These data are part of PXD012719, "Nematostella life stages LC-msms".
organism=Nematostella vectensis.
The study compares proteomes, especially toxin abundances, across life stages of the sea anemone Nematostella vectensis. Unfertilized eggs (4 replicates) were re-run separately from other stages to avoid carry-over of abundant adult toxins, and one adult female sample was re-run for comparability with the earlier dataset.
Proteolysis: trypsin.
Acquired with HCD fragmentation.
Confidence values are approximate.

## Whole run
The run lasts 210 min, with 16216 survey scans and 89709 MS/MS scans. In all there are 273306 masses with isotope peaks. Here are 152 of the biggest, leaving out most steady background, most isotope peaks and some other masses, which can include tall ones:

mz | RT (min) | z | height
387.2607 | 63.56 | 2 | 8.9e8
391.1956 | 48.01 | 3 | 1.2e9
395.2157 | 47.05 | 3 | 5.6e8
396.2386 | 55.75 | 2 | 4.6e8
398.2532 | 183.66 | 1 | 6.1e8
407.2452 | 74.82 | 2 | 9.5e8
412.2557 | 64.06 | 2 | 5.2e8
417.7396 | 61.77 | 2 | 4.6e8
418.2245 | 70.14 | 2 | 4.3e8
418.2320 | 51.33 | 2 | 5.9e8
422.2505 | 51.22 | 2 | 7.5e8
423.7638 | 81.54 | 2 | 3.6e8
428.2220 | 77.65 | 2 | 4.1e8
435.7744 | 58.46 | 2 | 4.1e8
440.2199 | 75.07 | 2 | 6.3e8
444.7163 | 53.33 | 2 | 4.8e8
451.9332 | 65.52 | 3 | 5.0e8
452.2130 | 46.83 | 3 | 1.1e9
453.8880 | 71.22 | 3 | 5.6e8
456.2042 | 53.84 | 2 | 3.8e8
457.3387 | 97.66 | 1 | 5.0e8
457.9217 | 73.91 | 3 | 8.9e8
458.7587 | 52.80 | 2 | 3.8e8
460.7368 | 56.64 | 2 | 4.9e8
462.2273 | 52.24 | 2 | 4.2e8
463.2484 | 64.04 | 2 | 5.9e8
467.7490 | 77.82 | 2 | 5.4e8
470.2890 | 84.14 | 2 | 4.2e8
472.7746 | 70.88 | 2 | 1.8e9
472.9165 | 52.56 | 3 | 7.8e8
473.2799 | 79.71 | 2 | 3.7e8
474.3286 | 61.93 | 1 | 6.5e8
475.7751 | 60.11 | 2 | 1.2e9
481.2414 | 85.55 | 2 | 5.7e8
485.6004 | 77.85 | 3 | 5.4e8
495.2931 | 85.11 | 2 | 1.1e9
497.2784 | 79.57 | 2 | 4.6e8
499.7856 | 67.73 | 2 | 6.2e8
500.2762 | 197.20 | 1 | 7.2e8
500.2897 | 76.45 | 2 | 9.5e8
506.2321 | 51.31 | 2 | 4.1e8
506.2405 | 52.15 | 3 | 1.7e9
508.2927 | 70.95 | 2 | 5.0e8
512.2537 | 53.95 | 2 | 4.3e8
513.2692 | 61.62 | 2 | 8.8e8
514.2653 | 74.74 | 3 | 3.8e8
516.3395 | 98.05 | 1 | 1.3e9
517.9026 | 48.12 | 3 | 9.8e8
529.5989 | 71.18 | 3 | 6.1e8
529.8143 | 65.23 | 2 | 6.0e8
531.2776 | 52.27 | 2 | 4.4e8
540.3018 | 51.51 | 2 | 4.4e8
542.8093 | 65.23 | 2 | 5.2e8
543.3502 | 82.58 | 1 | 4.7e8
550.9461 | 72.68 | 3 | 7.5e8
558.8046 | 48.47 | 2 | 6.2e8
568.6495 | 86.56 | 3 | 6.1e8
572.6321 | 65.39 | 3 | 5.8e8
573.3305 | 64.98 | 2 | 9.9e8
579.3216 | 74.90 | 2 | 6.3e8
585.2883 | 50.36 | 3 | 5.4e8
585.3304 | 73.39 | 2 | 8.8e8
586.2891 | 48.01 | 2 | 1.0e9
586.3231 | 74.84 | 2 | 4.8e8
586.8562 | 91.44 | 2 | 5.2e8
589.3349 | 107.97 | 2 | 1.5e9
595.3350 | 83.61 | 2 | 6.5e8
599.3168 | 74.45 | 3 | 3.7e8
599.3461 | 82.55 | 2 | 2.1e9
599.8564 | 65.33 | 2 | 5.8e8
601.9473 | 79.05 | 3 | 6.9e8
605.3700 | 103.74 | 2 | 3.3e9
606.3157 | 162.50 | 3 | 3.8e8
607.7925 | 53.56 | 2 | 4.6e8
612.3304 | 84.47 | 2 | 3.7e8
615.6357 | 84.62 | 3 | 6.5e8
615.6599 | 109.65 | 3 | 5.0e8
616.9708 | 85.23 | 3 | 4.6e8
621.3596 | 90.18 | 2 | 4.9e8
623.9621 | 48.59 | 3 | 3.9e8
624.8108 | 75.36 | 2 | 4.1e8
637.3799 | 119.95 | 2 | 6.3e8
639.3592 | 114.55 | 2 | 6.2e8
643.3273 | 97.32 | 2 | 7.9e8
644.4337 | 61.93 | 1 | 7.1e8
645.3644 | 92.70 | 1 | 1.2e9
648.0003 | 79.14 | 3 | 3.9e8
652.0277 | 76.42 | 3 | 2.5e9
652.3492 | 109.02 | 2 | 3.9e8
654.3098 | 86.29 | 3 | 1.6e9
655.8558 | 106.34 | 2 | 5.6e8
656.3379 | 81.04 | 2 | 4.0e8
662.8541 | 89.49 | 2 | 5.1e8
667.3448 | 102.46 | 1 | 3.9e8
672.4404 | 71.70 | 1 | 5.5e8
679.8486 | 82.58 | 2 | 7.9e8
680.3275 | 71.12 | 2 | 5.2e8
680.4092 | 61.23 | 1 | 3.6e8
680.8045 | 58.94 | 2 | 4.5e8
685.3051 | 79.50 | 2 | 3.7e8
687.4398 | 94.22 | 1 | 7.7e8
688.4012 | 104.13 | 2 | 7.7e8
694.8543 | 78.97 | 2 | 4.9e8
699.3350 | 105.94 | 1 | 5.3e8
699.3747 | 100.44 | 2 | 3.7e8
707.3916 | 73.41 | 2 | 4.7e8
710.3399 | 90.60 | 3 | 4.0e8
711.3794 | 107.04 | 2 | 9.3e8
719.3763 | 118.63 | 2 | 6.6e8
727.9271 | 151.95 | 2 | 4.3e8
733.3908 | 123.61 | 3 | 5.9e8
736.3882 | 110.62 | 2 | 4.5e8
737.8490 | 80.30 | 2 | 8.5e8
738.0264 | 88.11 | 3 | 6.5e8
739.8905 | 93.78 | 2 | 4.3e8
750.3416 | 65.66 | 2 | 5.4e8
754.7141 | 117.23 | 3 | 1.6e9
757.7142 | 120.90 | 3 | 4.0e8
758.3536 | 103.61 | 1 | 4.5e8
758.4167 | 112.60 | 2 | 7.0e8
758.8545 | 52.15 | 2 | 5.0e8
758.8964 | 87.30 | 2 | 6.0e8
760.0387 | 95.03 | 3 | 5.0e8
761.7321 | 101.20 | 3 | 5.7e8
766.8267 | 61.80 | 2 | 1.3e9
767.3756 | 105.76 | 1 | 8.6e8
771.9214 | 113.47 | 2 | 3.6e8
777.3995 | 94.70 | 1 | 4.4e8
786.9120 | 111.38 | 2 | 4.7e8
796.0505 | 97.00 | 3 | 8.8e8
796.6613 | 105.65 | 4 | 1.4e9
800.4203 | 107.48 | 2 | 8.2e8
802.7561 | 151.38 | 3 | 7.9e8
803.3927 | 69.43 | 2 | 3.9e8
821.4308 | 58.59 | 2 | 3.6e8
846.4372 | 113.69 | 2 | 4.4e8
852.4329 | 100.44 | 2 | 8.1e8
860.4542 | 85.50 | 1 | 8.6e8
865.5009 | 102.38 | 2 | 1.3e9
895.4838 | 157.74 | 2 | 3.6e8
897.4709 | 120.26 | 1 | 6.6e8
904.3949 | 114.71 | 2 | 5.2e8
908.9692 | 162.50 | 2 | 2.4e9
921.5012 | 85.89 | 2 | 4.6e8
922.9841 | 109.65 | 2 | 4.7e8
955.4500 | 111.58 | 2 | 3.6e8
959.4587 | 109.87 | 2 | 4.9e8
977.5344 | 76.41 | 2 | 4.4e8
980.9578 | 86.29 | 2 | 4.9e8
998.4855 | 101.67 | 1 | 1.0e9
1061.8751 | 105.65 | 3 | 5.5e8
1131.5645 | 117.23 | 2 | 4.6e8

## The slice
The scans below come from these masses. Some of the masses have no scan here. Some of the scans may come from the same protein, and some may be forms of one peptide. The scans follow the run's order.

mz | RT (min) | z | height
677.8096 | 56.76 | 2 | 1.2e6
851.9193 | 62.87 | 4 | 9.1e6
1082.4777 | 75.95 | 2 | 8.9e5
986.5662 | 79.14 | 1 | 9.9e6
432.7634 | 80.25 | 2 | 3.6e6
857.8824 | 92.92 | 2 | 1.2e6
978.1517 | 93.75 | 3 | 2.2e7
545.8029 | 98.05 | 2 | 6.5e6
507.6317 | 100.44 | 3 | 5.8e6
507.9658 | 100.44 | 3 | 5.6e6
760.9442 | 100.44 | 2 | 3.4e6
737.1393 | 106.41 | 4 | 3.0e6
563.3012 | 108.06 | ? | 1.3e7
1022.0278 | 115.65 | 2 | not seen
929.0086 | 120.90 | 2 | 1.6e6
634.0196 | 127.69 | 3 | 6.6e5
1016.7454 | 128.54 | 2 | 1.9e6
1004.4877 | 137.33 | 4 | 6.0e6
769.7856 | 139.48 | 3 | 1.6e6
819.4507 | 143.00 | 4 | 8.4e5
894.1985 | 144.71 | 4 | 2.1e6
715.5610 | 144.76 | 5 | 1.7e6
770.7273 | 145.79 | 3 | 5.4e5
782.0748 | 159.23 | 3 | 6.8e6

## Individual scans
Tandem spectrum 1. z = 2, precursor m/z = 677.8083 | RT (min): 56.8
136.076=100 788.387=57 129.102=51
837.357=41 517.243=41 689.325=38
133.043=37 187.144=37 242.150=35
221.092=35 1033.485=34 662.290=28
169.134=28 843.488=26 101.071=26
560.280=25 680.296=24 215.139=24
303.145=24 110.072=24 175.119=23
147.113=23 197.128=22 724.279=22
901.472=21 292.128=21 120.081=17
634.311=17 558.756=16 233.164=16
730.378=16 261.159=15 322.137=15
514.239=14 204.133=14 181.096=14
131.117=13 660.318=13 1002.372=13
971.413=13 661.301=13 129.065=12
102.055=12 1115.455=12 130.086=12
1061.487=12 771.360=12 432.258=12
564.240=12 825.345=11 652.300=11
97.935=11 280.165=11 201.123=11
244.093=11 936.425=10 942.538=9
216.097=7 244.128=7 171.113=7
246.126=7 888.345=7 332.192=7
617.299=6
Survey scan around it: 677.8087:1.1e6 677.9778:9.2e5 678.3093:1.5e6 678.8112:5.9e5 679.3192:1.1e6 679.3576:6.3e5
Fragment ions: {"immonium Y": 136.076, "y(1)-H2O+": 129.102, "y(6)+": 837.357, "y(8)++": 517.243, "immonium C(cam)": 133.043, "b(2)+": 221.092, "y(8)+": 1033.485, "immonium Q": 101.071, "y(1)+": 147.113, "y(5)+": 724.279, "y(9)-H2O++": 558.756, "b(3)+": 322.137, "immonium E": 102.055, "y(1)-NH3+": 130.086, "y(4)+": 564.240, "y(7)+": 936.425}
Best hit: YGTPVLC(cam)EQC(cam)K
Reliability: firm, 99%
Probably co-isolated: EQHEGVYQC(cam)IVENNQGK (3+, m/z 677.98): y(2)+ 204.133, y(3)+ 332.192, y(5)+ 560.280, b(6)+ 680.296, y(6)+ 689.325, y(7)+ 788.387, y(8)+ 901.472

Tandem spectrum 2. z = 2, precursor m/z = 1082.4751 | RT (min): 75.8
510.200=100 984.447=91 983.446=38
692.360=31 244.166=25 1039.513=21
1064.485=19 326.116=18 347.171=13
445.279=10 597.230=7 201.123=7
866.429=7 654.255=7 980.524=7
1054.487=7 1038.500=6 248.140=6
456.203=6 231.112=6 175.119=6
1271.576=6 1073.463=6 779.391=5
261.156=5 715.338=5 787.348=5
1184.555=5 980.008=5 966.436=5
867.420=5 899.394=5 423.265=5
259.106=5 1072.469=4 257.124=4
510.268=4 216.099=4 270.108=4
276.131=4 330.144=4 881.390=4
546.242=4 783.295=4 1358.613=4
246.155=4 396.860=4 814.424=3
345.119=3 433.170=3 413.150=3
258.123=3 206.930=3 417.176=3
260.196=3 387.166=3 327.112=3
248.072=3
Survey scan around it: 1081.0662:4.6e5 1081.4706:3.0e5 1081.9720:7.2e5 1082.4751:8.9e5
Fragment ions: {"y(6)+": 692.360, "b(3)+": 347.171, "y(8)+": 866.429, "y(10)+": 1054.487, "a(2)+": 248.140, "y(7)+": 779.391, "y(3)+": 423.265, "b(2)-NH3+": 259.106, "p-H2O++": 1072.469, "b(2)+": 276.131, "b(3)-NH3+": 330.144, "b(2)-H2O+": 258.123, "b(4)-NH3+": 417.176, "y(2)+": 260.196}
Best hit: QFASQQDSSEGMSSPGDYIK as its M+2 isotope
Reliability: good, 90%

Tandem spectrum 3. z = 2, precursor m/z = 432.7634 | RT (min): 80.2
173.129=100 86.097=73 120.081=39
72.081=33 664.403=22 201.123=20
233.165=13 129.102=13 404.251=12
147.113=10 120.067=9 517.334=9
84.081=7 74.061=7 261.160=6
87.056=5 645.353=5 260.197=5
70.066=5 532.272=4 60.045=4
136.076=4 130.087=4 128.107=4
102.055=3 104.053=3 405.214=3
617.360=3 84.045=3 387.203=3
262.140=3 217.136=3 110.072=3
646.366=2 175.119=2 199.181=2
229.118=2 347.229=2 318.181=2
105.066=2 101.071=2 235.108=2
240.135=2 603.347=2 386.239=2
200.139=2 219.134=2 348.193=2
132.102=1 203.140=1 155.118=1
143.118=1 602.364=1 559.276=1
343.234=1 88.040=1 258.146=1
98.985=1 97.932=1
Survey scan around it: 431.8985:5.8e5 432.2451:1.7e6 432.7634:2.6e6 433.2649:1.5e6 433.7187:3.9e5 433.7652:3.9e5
Fragment ions: {"a(2)+": 173.129, "immonium L/I": 86.097, "immonium F": 120.081, "y(6)+": 664.403, "b(2)+": 201.123, "int(IF-CO)": 233.165, "y(1)-H2O+": 129.102, "y(4)+": 404.251, "y(1)+": 147.113, "y(5)+": 517.334, "immonium K-NH3": 84.081, "int(IF)": 261.160, "y(2)+": 260.197, "a(1)+": 60.045, "y(1)-NH3+": 130.087, "int(FLGS)": 405.214, "y(3)+": 347.229, "int(FLG)": 318.181, "int(LGS-H2O)": 240.135, "y(4)-H2O+": 386.239, "b(3)+": 348.193, "int(LGS)": 258.146}
Best hit: SIFLGSLK
Reliability: firm, 99%

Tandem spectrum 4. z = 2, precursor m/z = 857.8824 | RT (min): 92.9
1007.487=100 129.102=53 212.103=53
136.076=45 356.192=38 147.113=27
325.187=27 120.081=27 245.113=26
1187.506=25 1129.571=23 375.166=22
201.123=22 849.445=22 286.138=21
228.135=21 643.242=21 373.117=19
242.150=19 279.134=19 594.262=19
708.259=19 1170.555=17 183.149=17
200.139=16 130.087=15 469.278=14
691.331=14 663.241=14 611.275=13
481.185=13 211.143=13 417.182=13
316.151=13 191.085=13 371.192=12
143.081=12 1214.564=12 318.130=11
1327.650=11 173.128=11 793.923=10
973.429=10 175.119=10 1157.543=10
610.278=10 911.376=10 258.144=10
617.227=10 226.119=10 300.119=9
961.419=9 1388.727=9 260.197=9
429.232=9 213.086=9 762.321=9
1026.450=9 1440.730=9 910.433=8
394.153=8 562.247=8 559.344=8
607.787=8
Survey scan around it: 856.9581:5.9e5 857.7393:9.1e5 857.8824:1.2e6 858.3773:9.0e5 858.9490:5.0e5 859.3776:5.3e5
Fragment ions: {"y(9)+": 1007.487, "y(1)-H2O+": 129.102, "immonium Y": 136.076, "y(1)+": 147.113, "int(PNY)": 375.166, "b(6)+": 708.259, "y(10)+": 1170.555, "y(1)-NH3+": 130.087, "y(12)++": 691.331, "int(TDV)": 316.151, "a(2)+": 191.085, "y(8)+": 910.433}
Best hit: SMDPNYPSMMTDVVK
Reliability: good, 90%

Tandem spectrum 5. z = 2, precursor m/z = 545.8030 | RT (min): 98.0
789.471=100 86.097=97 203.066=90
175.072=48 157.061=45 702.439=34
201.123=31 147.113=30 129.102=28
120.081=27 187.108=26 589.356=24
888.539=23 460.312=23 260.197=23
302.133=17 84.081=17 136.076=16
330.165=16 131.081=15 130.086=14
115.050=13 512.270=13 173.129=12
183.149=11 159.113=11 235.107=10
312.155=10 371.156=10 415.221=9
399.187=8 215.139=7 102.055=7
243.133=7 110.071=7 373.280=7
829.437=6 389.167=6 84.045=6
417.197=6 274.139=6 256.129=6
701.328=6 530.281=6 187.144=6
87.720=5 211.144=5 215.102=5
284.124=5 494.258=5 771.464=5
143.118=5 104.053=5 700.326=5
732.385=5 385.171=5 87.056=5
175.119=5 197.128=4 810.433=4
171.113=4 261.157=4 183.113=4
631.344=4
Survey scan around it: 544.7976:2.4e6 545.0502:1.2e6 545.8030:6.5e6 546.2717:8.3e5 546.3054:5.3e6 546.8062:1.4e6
Fragment ions: {"y(7)+": 789.471, "immonium L/I": 86.097, "b(2)+": 203.066, "a(2)+": 175.072, "y(6)+": 702.439, "int(SL)": 201.123, "y(1)+": 147.113, "y(1)-H2O+": 129.102, "int(VS)": 187.108, "y(5)+": 589.356, "y(8)+": 888.539, "y(4)+": 460.312, "y(2)+": 260.197, "b(3)+": 302.133, "immonium K-NH3": 84.081, "int(SLE)": 330.165, "y(1)-NH3+": 130.086, "int(SL-CO)": 173.129, "int(VS-CO)": 159.113, "int(SLE-H2O)": 312.155, "b(4)-H2O+": 371.156, "int(DVSL)": 415.221, "int(LE-CO)": 215.139, "immonium E": 102.055, "int(LE)": 243.133, "y(3)+": 373.280, "b(4)+": 389.167, "immonium E-H2O": 84.045, "int(SLES)": 417.197, "a(3)+": 274.139, "int(DV)": 215.102, "b(3)-H2O+": 284.124, "y(7)-H2O+": 771.464, "int(SL-H2O)": 183.113}
Best hit: SDVSLESLLK
Reliability: firm, 99%

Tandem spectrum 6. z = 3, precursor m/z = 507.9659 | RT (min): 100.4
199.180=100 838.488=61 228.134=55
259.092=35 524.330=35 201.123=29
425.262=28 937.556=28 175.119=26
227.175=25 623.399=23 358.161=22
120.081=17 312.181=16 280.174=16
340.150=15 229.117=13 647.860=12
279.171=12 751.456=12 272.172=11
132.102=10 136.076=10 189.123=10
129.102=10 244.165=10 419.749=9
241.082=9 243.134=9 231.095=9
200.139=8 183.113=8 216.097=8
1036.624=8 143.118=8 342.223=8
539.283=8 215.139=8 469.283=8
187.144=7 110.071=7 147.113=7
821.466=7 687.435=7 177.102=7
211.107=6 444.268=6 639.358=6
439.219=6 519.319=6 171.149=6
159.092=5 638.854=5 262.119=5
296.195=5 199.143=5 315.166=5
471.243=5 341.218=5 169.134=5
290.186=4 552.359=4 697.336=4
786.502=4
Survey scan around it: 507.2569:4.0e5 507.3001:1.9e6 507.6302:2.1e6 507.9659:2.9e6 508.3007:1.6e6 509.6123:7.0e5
Fragment ions: {"a(2)+": 199.180, "y(7)+": 838.488, "int(QV)": 228.134, "int(EE)": 259.092, "y(4)+": 524.330, "int(EV-CO)": 201.123, "y(3)+": 425.262, "y(8)+": 937.556, "y(1)+": 175.119, "b(2)+": 227.175, "y(5)+": 623.399, "int(EEV)": 358.161, "y(2)+": 312.181, "int(EEV-H2O)": 340.150, "int(EV)": 229.117, "y(11)++": 647.860, "y(6)+": 751.456, "y(7)++": 419.749, "int(EE-H2O)": 241.082, "int(IE)": 243.134, "int(EE-CO)": 231.095, "int(QV-CO)": 200.139, "int(SQ)": 216.097, "y(9)+": 1036.624, "int(IE-CO)": 215.139, "y(8)++": 469.283, "immonium H": 110.071, "y(7)-NH3+": 821.466, "int(EV-H2O)": 211.107, "y(11)-H2O++ 13C": 639.358, "int(VV-CO)": 171.149, "y(11)-H2O++": 638.854, "int(VV)": 199.143, "int(VSQ)": 315.166, "int(IEEV)": 471.243}
Best hit: LIEEVVSQVVLHR as its M+1 isotope
Reliability: firm, 99%

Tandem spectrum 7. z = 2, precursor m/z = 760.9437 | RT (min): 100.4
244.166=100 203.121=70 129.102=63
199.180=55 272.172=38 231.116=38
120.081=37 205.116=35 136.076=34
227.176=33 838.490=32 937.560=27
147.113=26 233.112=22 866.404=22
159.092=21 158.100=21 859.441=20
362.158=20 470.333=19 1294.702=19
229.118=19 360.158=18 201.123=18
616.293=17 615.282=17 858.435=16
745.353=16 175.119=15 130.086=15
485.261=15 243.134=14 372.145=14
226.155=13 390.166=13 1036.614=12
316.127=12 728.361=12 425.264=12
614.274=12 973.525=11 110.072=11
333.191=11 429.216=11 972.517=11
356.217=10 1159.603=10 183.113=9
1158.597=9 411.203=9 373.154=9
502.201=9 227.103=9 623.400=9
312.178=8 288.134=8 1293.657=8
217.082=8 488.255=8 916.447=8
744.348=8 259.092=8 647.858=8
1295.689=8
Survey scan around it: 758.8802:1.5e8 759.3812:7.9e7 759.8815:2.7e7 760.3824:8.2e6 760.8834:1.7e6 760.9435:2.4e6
Fragment ions: {"a(2)+": 199.180, "b(2)+": 227.176, "y(7)+": 838.490, "y(8)+": 937.560, "y(11)+": 1294.702, "y(1)+": 175.119, "b(4)+": 485.261, "y(3)+": 425.264, "immonium H": 110.072, "b(3)+": 356.217, "y(5)+": 623.400, "y(2)+": 312.178, "y(11)++": 647.858}
Best hit: LIEEVVSQVVLHR
Reliability: firm, 99%

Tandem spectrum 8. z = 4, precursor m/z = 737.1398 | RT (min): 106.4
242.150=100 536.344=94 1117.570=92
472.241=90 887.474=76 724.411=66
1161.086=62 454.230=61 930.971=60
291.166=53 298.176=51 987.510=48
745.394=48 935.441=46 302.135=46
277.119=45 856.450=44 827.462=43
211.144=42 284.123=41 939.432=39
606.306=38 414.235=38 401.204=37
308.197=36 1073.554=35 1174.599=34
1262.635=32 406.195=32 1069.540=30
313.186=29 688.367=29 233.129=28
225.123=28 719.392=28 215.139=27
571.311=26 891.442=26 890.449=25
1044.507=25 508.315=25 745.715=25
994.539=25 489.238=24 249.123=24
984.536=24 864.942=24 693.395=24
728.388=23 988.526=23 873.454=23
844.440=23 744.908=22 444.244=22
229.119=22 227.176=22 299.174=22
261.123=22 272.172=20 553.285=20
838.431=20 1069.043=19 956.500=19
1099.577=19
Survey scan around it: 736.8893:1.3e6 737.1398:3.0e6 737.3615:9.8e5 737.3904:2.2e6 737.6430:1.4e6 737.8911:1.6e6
Fragment ions: {"b(2)+": 242.150, "y(19)++": 1117.570, "y(20)++": 1161.086, "y(16)++": 930.971, "y(3)+": 291.166, "int(PLS)": 298.176, "y(17)++": 987.510, "y(8)+": 856.450, "int(PL)": 211.144, "y(6)+": 606.306, "b(4)+": 414.235, "y(11)+": 1262.635, "y(4)+": 406.195, "y(18)++ 13C": 1069.540, "b(3)+": 313.186, "y(12)++": 688.367, "int(PY-CO)": 233.129, "b(2)-NH3+": 225.123, "y(7)+": 719.392, "int(PYLD)": 489.238, "y(9)+": 984.536, "y(15)-NH3++": 864.942, "b(7)-H2O+": 693.395, "y(15)++": 873.454, "y(22)+++": 844.440, "y(13)++": 744.908, "int(LD)": 229.119, "int(LL)": 227.176, "int(PY)": 261.123, "y(8)-H2O+": 838.431, "y(18)++": 1069.043, "y(10)+": 1099.577}
Best hit: IQATPLSPYLDQELLYDKHLSIDGSK as its M+1 isotope
Reliability: firm, 99%

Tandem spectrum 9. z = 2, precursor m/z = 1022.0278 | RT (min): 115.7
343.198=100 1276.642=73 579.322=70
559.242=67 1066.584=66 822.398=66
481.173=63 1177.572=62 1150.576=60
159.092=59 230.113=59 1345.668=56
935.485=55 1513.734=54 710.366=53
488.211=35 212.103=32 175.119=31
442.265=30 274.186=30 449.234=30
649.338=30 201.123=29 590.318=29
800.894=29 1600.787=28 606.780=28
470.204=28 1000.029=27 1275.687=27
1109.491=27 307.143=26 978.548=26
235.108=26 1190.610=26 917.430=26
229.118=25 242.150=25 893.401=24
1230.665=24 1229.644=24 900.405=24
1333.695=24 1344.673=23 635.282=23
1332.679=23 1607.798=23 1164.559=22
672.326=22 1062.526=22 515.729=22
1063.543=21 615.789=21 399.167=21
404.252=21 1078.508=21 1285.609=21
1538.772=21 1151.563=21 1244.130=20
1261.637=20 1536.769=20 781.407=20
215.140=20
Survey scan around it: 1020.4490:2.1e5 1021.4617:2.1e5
Fragment ions: no assignments
Best hit: no reliable match

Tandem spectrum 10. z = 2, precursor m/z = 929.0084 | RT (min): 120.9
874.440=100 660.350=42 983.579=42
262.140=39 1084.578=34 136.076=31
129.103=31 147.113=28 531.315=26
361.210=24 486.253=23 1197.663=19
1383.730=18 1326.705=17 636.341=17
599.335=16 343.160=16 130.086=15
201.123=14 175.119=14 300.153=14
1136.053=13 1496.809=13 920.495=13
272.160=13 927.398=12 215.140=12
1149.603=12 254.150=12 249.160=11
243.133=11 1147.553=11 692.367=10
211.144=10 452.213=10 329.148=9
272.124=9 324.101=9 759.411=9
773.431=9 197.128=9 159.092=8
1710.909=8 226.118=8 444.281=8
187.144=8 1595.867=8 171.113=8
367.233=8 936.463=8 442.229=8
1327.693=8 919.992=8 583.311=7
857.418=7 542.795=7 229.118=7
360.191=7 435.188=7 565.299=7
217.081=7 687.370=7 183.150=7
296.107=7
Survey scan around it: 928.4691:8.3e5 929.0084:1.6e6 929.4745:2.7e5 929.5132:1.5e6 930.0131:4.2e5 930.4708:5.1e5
Fragment ions: {"b(7)+": 874.440, "b(5)+": 660.350, "y(9)+": 983.579, "y(2)+": 262.140, "b(9)+": 1084.578, "y(1)-H2O+": 129.103, "y(1)+": 147.113, "y(5)+": 531.315, "y(3)+": 361.210, "b(8)++": 486.253, "b(10)+": 1197.663, "b(12)+": 1383.730, "b(11)+": 1326.705, "b(10)++": 599.335, "y(1)-NH3+": 130.086, "int(ID-CO)": 201.123, "int(IEG)": 300.153, "b(13)+": 1496.809, "p-NH3++": 920.495, "int(IE-CO)": 215.140, "int(IE)": 243.133, "b(12)++": 692.367, "int(PL)": 211.144, "b(6)+": 759.411, "y(7)+": 773.431, "b(15)+": 1710.909, "b(14)+": 1595.867, "int(GL)": 171.113, "b(7)-NH3+": 857.418, "b(9)++": 542.795, "int(ID)": 229.118, "int(PL-CO)": 183.150}
Best hit: RFQIDVDPLIEGLVDK
Reliability: firm, 99%

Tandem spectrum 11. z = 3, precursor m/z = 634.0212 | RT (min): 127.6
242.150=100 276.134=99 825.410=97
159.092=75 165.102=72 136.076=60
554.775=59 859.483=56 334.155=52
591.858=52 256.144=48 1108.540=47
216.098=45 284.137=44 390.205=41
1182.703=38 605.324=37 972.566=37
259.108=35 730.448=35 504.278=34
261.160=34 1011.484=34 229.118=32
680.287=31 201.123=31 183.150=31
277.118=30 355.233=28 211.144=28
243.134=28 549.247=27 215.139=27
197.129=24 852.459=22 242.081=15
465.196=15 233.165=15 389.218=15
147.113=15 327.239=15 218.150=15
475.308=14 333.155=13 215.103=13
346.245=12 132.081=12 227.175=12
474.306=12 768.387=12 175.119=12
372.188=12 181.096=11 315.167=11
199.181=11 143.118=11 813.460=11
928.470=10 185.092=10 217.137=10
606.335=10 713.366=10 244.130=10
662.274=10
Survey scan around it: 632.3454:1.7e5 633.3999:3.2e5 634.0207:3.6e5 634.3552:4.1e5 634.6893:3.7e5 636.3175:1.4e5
Fragment ions: {"b(2)+": 276.134, "y(8)+": 859.483, "y(11)++": 591.858, "y(11)+": 1182.703, "y(9)+": 972.566, "b(2)-NH3+": 259.108, "y(7)+": 730.448, "y(2)-NH3+": 201.123, "b(3)+": 389.218, "y(1)+": 147.113, "y(2)+": 218.150, "y(3)+": 346.245, "b(3)-NH3+": 372.188, "int(DKA)": 315.167, "b(8)+": 928.470}
Best hit: FQIDVDPLIEGLVDKAK
Reliability: firm, 99%

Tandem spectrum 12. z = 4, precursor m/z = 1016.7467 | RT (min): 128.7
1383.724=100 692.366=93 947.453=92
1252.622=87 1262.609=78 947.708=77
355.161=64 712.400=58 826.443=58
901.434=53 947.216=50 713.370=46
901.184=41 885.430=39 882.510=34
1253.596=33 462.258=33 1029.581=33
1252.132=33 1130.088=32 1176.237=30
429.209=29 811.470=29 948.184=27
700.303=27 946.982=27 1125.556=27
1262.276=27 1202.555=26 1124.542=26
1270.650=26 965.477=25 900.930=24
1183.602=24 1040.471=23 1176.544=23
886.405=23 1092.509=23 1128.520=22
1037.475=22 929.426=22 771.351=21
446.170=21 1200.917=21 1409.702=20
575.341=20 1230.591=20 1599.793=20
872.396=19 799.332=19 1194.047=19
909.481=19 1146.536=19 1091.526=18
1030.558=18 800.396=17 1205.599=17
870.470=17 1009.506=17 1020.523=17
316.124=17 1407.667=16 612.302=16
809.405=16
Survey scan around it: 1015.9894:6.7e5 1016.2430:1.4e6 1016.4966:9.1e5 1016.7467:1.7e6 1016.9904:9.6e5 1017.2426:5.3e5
Fragment ions: {"y(12)+": 1383.724, "y(12)++": 692.366, "y(33)+++ 13C": 1262.609, "int(PEQ)": 355.161, "y(6)+": 712.400, "y(8)+": 882.510, "y(4)+": 462.258, "y(9)+": 1029.581, "y(7)+": 811.470, "y(29)+++": 1125.556, "y(33)+++": 1262.276, "y(31)+++": 1200.917, "y(5)+": 575.341, "y(14)+": 1599.793, "y(14)++": 800.396}
Best hit: YLPSPEQMEQLSNMKDQISELSEPEQFAVHISDIK as its M+3 isotope
Reliability: good, 85%
Other contenders: another sequence or form [speculative, 15%]

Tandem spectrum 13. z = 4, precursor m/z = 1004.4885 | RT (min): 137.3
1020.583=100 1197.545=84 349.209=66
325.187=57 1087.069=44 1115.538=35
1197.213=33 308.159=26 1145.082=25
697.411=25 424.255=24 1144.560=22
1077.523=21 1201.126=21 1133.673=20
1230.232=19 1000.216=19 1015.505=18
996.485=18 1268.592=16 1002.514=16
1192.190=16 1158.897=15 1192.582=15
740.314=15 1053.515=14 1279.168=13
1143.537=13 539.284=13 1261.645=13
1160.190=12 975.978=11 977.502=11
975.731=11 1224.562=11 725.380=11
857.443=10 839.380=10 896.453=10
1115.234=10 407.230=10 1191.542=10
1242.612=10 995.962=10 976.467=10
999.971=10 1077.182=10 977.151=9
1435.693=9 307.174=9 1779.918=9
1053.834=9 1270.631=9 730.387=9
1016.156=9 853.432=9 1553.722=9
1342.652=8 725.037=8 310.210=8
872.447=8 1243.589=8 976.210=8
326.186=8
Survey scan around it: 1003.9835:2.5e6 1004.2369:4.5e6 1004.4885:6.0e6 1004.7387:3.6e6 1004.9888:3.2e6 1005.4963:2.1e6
Fragment ions: {"y(6)++": 349.209, "b(3)+": 325.187, "y(20)++": 1087.069, "b(3)-NH3+": 308.159, "y(6)+": 697.411, "b(4)+": 424.255, "y(30)+++ 13C": 1077.523, "y(22)++": 1201.126, "y(32)+++": 1158.897, "y(29)+++": 1053.515, "y(24)++": 1279.168, "b(5)+": 539.284, "b(4)-NH3+": 407.230, "y(30)+++": 1077.182, "b(3)-H2O+": 307.174, "int(PLV)": 310.210, "y(3)-NH3+": 326.186}
Best hit: NPLVDMNADDNQEGVLDGLMQALQTGSAFRDPTRPAR as its M+2 isotope
Reliability: fair, 80%
Other contenders: another sequence or form [speculative, 20%]

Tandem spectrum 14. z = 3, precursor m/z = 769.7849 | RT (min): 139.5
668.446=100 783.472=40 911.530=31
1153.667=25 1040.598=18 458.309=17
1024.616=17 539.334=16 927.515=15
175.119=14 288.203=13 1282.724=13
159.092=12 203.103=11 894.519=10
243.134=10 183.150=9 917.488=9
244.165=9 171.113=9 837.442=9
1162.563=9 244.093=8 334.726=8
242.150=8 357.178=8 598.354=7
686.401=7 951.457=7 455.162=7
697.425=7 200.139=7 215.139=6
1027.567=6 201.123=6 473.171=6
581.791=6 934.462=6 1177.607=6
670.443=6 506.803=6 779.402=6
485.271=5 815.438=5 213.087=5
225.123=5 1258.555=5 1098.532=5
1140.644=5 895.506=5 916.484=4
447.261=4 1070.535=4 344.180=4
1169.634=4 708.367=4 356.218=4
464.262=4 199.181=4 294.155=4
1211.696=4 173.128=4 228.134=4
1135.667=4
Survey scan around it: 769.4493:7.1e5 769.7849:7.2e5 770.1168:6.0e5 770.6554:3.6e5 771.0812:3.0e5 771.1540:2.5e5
Fragment ions: {"y(6)+": 668.446, "y(7)+": 783.472, "y(8)+": 911.530, "p++": 1153.667, "b(10)+": 1040.598, "y(4)+": 458.309, "y(9)+": 1024.616, "b(9)+": 927.515, "y(1)+": 175.119, "y(2)+": 288.203, "b(12)+": 1282.724, "int(EL)": 243.134, "int(GI)": 171.113, "int(QD)": 244.093, "y(6)++": 334.726, "int(LQ)": 242.150, "int(LQD)": 357.178, "b(6)+": 598.354, "b(7)+": 697.425, "int(EL-CO)": 215.139, "int(VT)": 201.123, "b(5)+": 485.271, "int(DP)": 213.087, "int(EL-H2O)": 225.123, "y(8)-H2O++": 447.261, "int(TEL)": 344.180, "int(ELL)": 356.218, "b(9)++": 464.262, "int(VT-CO)": 173.128, "int(GGI)": 228.134, "b(11)-H2O+": 1135.667}
Best hit: LKEGGIVTELLELQDPIGILR as its M+1 isotope
Reliability: firm, 99%

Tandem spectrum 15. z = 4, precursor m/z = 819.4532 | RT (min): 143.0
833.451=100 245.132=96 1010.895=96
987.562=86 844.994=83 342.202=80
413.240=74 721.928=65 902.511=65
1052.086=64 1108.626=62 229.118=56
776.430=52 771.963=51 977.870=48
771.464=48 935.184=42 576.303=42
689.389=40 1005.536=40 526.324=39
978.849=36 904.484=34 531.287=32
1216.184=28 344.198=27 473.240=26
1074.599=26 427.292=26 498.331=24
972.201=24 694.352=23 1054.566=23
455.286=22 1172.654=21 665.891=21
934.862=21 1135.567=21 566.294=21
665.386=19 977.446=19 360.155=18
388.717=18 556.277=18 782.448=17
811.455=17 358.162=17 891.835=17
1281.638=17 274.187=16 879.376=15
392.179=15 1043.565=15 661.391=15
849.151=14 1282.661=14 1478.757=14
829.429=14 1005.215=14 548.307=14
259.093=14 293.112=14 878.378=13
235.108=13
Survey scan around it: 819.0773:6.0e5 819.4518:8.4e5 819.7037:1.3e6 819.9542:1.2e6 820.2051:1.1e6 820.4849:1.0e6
Fragment ions: {"b(2)+": 245.132, "y(27)+++": 1010.895, "y(18)++": 987.562, "y(15)++": 844.994, "int(IEGL)": 413.240, "y(13)++": 721.928, "y(16)++": 902.511, "y(19)++": 1052.086, "y(20)++": 1108.626, "int(VE)": 229.118, "y(14)++ 13C": 771.963, "y(26)+++": 977.870, "y(14)++": 771.464, "y(5)+": 531.287, "y(22)++": 1216.184, "b(3)+": 344.198, "b(4)+": 473.240, "y(10)+": 1074.599, "b(26)+++": 972.201, "y(6)+": 694.352, "y(28)+++": 1054.566, "y(21)++": 1172.654, "y(12)++ 13C": 665.891, "y(25)+++": 934.862, "y(12)++": 665.386, "int(VEE)": 358.162, "y(24)+++": 891.835, "y(19)-NH3++": 1043.565, "int(EE)": 259.093}
Best hit: LMVEEELSKIEGLDFVIVRPAIVYGLADR
Reliability: firm, 99%

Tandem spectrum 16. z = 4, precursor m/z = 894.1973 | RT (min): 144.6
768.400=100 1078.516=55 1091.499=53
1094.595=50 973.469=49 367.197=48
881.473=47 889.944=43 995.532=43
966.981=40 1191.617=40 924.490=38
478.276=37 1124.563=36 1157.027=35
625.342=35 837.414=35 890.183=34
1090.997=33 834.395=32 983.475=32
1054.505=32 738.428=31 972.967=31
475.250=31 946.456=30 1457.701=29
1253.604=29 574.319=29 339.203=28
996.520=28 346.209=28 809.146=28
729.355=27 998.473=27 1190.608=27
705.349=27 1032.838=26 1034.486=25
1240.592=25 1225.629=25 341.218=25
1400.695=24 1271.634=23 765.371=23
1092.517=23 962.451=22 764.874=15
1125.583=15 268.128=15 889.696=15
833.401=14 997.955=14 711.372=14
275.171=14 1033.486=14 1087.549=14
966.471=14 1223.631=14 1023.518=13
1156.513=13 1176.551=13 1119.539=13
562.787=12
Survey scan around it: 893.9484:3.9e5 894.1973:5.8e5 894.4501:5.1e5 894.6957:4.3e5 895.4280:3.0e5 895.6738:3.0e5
Fragment ions: {"y(8)+": 768.400, "b(20)-NH3++": 1078.516, "b(10)+": 1094.595, "y(19)++ 13C": 973.469, "y(9)+": 881.473, "p-NH3++++ 13C": 889.944, "b(9)+": 995.532, "b(17)++ 13C": 966.981, "b(8)+": 924.490, "b(4)+": 478.276, "y(11)+": 1124.563, "b(5)+": 625.342, "y(28)+++": 983.475, "y(20)++": 1054.505, "b(6)+": 738.428, "y(19)++": 972.967, "y(5)+": 475.250, "y(14)+": 1457.701, "y(12)+": 1253.604, "y(6)+": 574.319, "y(4)+": 346.209, "y(14)++": 729.355, "b(3)+": 341.218, "y(13)+": 1400.695, "y(15)++ 13C": 765.371, "y(15)++": 764.874, "p-NH3++++": 889.696, "y(7)+": 711.372, "y(3)+": 275.171, "b(17)++": 966.471, "b(11)+": 1223.631, "y(11)++": 562.787}
Best hit: NLLHFIADAVENKYSSEIAGFENELGHVEAAGK as its M+1 isotope
Reliability: tentative, 50%
Other contenders: NLLHFIADAVEN(deam)KYSSEIAGFENELGHVEAAGK [tentative, 40%]
The extra dalton could be deamidation or an isotope peak.

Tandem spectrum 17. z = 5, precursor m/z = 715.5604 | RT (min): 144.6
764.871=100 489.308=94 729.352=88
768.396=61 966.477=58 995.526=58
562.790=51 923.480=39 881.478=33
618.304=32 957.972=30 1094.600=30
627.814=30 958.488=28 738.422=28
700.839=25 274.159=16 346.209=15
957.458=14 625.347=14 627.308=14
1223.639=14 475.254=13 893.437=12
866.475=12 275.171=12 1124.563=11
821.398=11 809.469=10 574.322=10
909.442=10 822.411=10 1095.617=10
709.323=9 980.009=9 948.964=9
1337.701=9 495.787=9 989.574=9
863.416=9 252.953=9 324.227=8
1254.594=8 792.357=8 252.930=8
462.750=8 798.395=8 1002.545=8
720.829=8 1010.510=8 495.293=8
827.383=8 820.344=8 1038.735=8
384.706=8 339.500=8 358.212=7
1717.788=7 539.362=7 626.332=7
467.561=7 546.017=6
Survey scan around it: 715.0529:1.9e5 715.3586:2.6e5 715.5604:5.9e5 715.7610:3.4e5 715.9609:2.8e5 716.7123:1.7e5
Fragment ions: {"y(15)++": 764.871, "y(14)++": 729.352, "y(8)+": 768.396, "b(17)++": 966.477, "b(9)+": 995.526, "y(11)++": 562.790, "y(9)+": 881.478, "y(12)-H2O++": 618.304, "b(17)-NH3++": 957.972, "b(10)+": 1094.600, "y(12)++ 13C": 627.814, "b(6)+": 738.422, "y(13)++": 700.839, "y(4)+": 346.209, "b(17)-H2O++": 957.458, "b(5)+": 625.347, "y(12)++": 627.308, "b(11)+": 1223.639, "y(5)+": 475.254, "b(16)-NH3++": 893.437, "y(3)+": 275.171, "y(11)+": 1124.563, "b(7)+": 809.469, "y(6)+": 574.322, "b(12)+": 1337.701, "b(8)++": 462.750, "y(14)-NH3++": 720.829, "y(10)+": 1010.510, "y(8)++": 384.706, "y(13)+++": 467.561}
Best hit: NLLHFIADAVENKYSSEIAGFENELGHVEAAGK as its M+1 isotope
Reliability: firm, 99%

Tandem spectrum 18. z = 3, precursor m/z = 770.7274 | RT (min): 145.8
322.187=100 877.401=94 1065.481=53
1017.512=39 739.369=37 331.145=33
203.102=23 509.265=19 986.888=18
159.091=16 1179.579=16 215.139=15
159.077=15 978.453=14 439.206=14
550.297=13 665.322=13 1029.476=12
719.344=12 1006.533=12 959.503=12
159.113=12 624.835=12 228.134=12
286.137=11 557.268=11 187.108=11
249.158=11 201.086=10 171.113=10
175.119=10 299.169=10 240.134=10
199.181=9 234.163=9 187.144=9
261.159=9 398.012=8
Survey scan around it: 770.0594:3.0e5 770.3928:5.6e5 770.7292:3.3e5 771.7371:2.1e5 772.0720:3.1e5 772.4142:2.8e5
Fragment ions: {"y(2)+": 322.187, "y(7)+": 877.401, "y(9)+": 1065.481, "b(9)+": 1017.512, "b(3)+": 331.145, "y(8)+": 978.453, "y(7)++": 439.206, "y(4)+": 550.297, "y(5)+": 665.322, "b(6)+": 719.344, "int(IN)": 228.134, "int(STP)": 286.137, "b(2)+": 171.113, "y(1)+": 175.119, "int(INA)": 299.169, "int(FI)": 261.159}
Best hit: VAC(cam)IQFINALISTPDDLDFR as its M+2 isotope
Reliability: firm, 99%

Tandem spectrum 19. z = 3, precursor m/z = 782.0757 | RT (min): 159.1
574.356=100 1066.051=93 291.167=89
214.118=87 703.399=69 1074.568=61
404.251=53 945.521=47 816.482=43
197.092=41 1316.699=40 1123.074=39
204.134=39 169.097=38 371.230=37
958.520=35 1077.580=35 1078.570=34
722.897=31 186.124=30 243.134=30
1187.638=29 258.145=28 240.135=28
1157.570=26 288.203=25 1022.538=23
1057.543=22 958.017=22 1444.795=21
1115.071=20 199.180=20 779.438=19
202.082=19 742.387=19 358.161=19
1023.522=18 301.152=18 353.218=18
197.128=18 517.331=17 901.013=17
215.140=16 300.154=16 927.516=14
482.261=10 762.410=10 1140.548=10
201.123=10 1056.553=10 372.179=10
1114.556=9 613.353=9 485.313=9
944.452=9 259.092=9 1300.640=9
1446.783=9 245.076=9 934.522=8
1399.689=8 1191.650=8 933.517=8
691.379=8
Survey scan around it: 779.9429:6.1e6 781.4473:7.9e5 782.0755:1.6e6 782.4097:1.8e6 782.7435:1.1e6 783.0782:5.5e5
Fragment ions: {"y(6)+": 574.356, "y(19)++": 1066.051, "y(3)+": 291.167, "b(2)+": 214.118, "y(7)+": 703.399, "y(10)+": 1074.568, "y(4)+": 404.251, "y(9)+": 945.521, "y(8)+": 816.482, "b(2)-NH3+": 197.092, "y(12)+": 1316.699, "y(20)++": 1123.074, "y(2)+": 204.134, "int(LKE)": 371.230, "y(17)++ 13C": 958.520, "y(13)++": 722.897, "a(2)+": 186.124, "int(EL)": 243.134, "y(11)+": 1187.638, "int(KE)": 258.145, "int(KE-H2O)": 240.135, "b(10)+": 1157.570, "y(18)++": 1022.538, "y(10)-NH3+": 1057.543, "y(17)++": 958.017, "y(13)+": 1444.795, "y(14)++": 779.438, "int(NS)": 202.082, "int(DEL)": 358.161, "b(3)+": 301.152, "int(LKE-H2O)": 353.218, "y(5)+": 517.331, "int(EL-CO)": 215.140, "int(LEG)": 300.154, "y(9)-H2O+": 927.516, "b(10)-NH3+": 1140.548, "int(LS)": 201.123, "y(10)-H2O+": 1056.553, "int(EIE)": 372.179, "y(20)-NH3++": 1114.556, "int(EE)": 259.092, "int(ED)": 245.076, "b(12)+": 1399.689}
Best hit: VNSEDELLKEIEELEGLLSGK
Reliability: firm, 99%

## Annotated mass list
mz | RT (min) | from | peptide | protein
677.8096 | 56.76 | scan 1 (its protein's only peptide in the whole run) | YGTPVLC(cam)EQC(cam)K | Protein FAM76A (A7RPE7) (rests on one peptide)
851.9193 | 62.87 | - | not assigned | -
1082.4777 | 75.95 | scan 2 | QFASQQDSSEGMSSPGDYIK as its M+2 isotope | Uncharacterized protein (A7SLQ1)
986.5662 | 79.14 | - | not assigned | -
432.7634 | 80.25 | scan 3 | SIFLGSLK | Uncharacterized protein (A7SLQ1)
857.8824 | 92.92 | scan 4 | SMDPNYPSMMTDVVK | Uncharacterized protein (A7SLQ1)
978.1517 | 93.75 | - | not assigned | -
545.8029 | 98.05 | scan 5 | SDVSLESLLK | Uncharacterized protein (A7SLQ1)
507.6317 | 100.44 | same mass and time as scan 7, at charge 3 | LIEEVVSQVVLHR | Uncharacterized protein (A7SLQ1)
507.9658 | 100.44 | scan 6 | LIEEVVSQVVLHR as its M+1 isotope | Uncharacterized protein (A7SLQ1)
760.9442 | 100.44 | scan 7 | LIEEVVSQVVLHR | Uncharacterized protein (A7SLQ1)
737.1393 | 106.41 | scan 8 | IQATPLSPYLDQELLYDKHLSIDGSK as its M+1 isotope | NAD-dependent epimerase/dehydratase domain-containing protein (A7RUD0)
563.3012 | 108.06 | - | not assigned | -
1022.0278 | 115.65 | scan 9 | not assigned | -
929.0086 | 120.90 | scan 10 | RFQIDVDPLIEGLVDK | Uncharacterized protein (A7SLQ1)
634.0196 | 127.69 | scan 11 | FQIDVDPLIEGLVDKAK | Uncharacterized protein (A7SLQ1)
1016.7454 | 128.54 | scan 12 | YLPSPEQMEQLSNMKDQISELSEPEQFAVHISDIK as its M+3 isotope | Uncharacterized protein (A7SLQ1)
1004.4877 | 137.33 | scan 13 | NPLVDMNADDNQEGVLDGLMQALQTGSAFRDPTRPAR as its M+2 isotope (uncertain) | Uncharacterized protein (A7SLQ1), if the peptide is right
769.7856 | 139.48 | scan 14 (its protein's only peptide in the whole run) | LKEGGIVTELLELQDPIGILR as its M+1 isotope | Eukaryotic translation initiation factor 2A (A7S039) (rests on one peptide)
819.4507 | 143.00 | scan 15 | LMVEEELSKIEGLDFVIVRPAIVYGLADR | NAD-dependent epimerase/dehydratase domain-containing protein (A7RUD0)
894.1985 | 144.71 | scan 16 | NLLHFIADAVENKYSSEIAGFENELGHVEAAGK as its M+1 isotope (uncertain) | Uncharacterized protein (A7SLQ1)
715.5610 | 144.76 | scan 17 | NLLHFIADAVENKYSSEIAGFENELGHVEAAGK as its M+1 isotope | Uncharacterized protein (A7SLQ1)
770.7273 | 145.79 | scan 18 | VAC(cam)IQFINALISTPDDLDFR as its M+2 isotope | Uncharacterized protein (A7SLQ1)
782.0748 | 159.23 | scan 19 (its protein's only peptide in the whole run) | VNSEDELLKEIEELEGLLSGK | Eukaryotic translation initiation factor 2A (A7S039) (rests on one peptide)

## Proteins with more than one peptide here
- Scans 2, 3, 4, 5, 6, 7, 10, 11, 12, 16, 17 and 18: 10 peptides of Uncharacterized protein (NEMVEDRAFT_v1g171940, A7SLQ1). These scans cover residues 30-49, 54-63, 143-157, 202-221, 323-335, 346-363, 586-593, 622-656 and 743-775 of its 1027 residues. Scan 13 may belong here too.
- Scans 8 and 15: 2 peptides of NAD-dependent epimerase/dehydratase domain-containing protein (NEMVEDRAFT_v1g182064, A7RUD0). These scans cover residues 157-185 and 304-329 of its 368 residues.
- Scans 14 and 19: 2 peptides of Eukaryotic translation initiation factor 2A (NEMVEDRAFT_v1g241906, A7S039). These scans cover residues 30-50 and 168-188 of its 191 residues.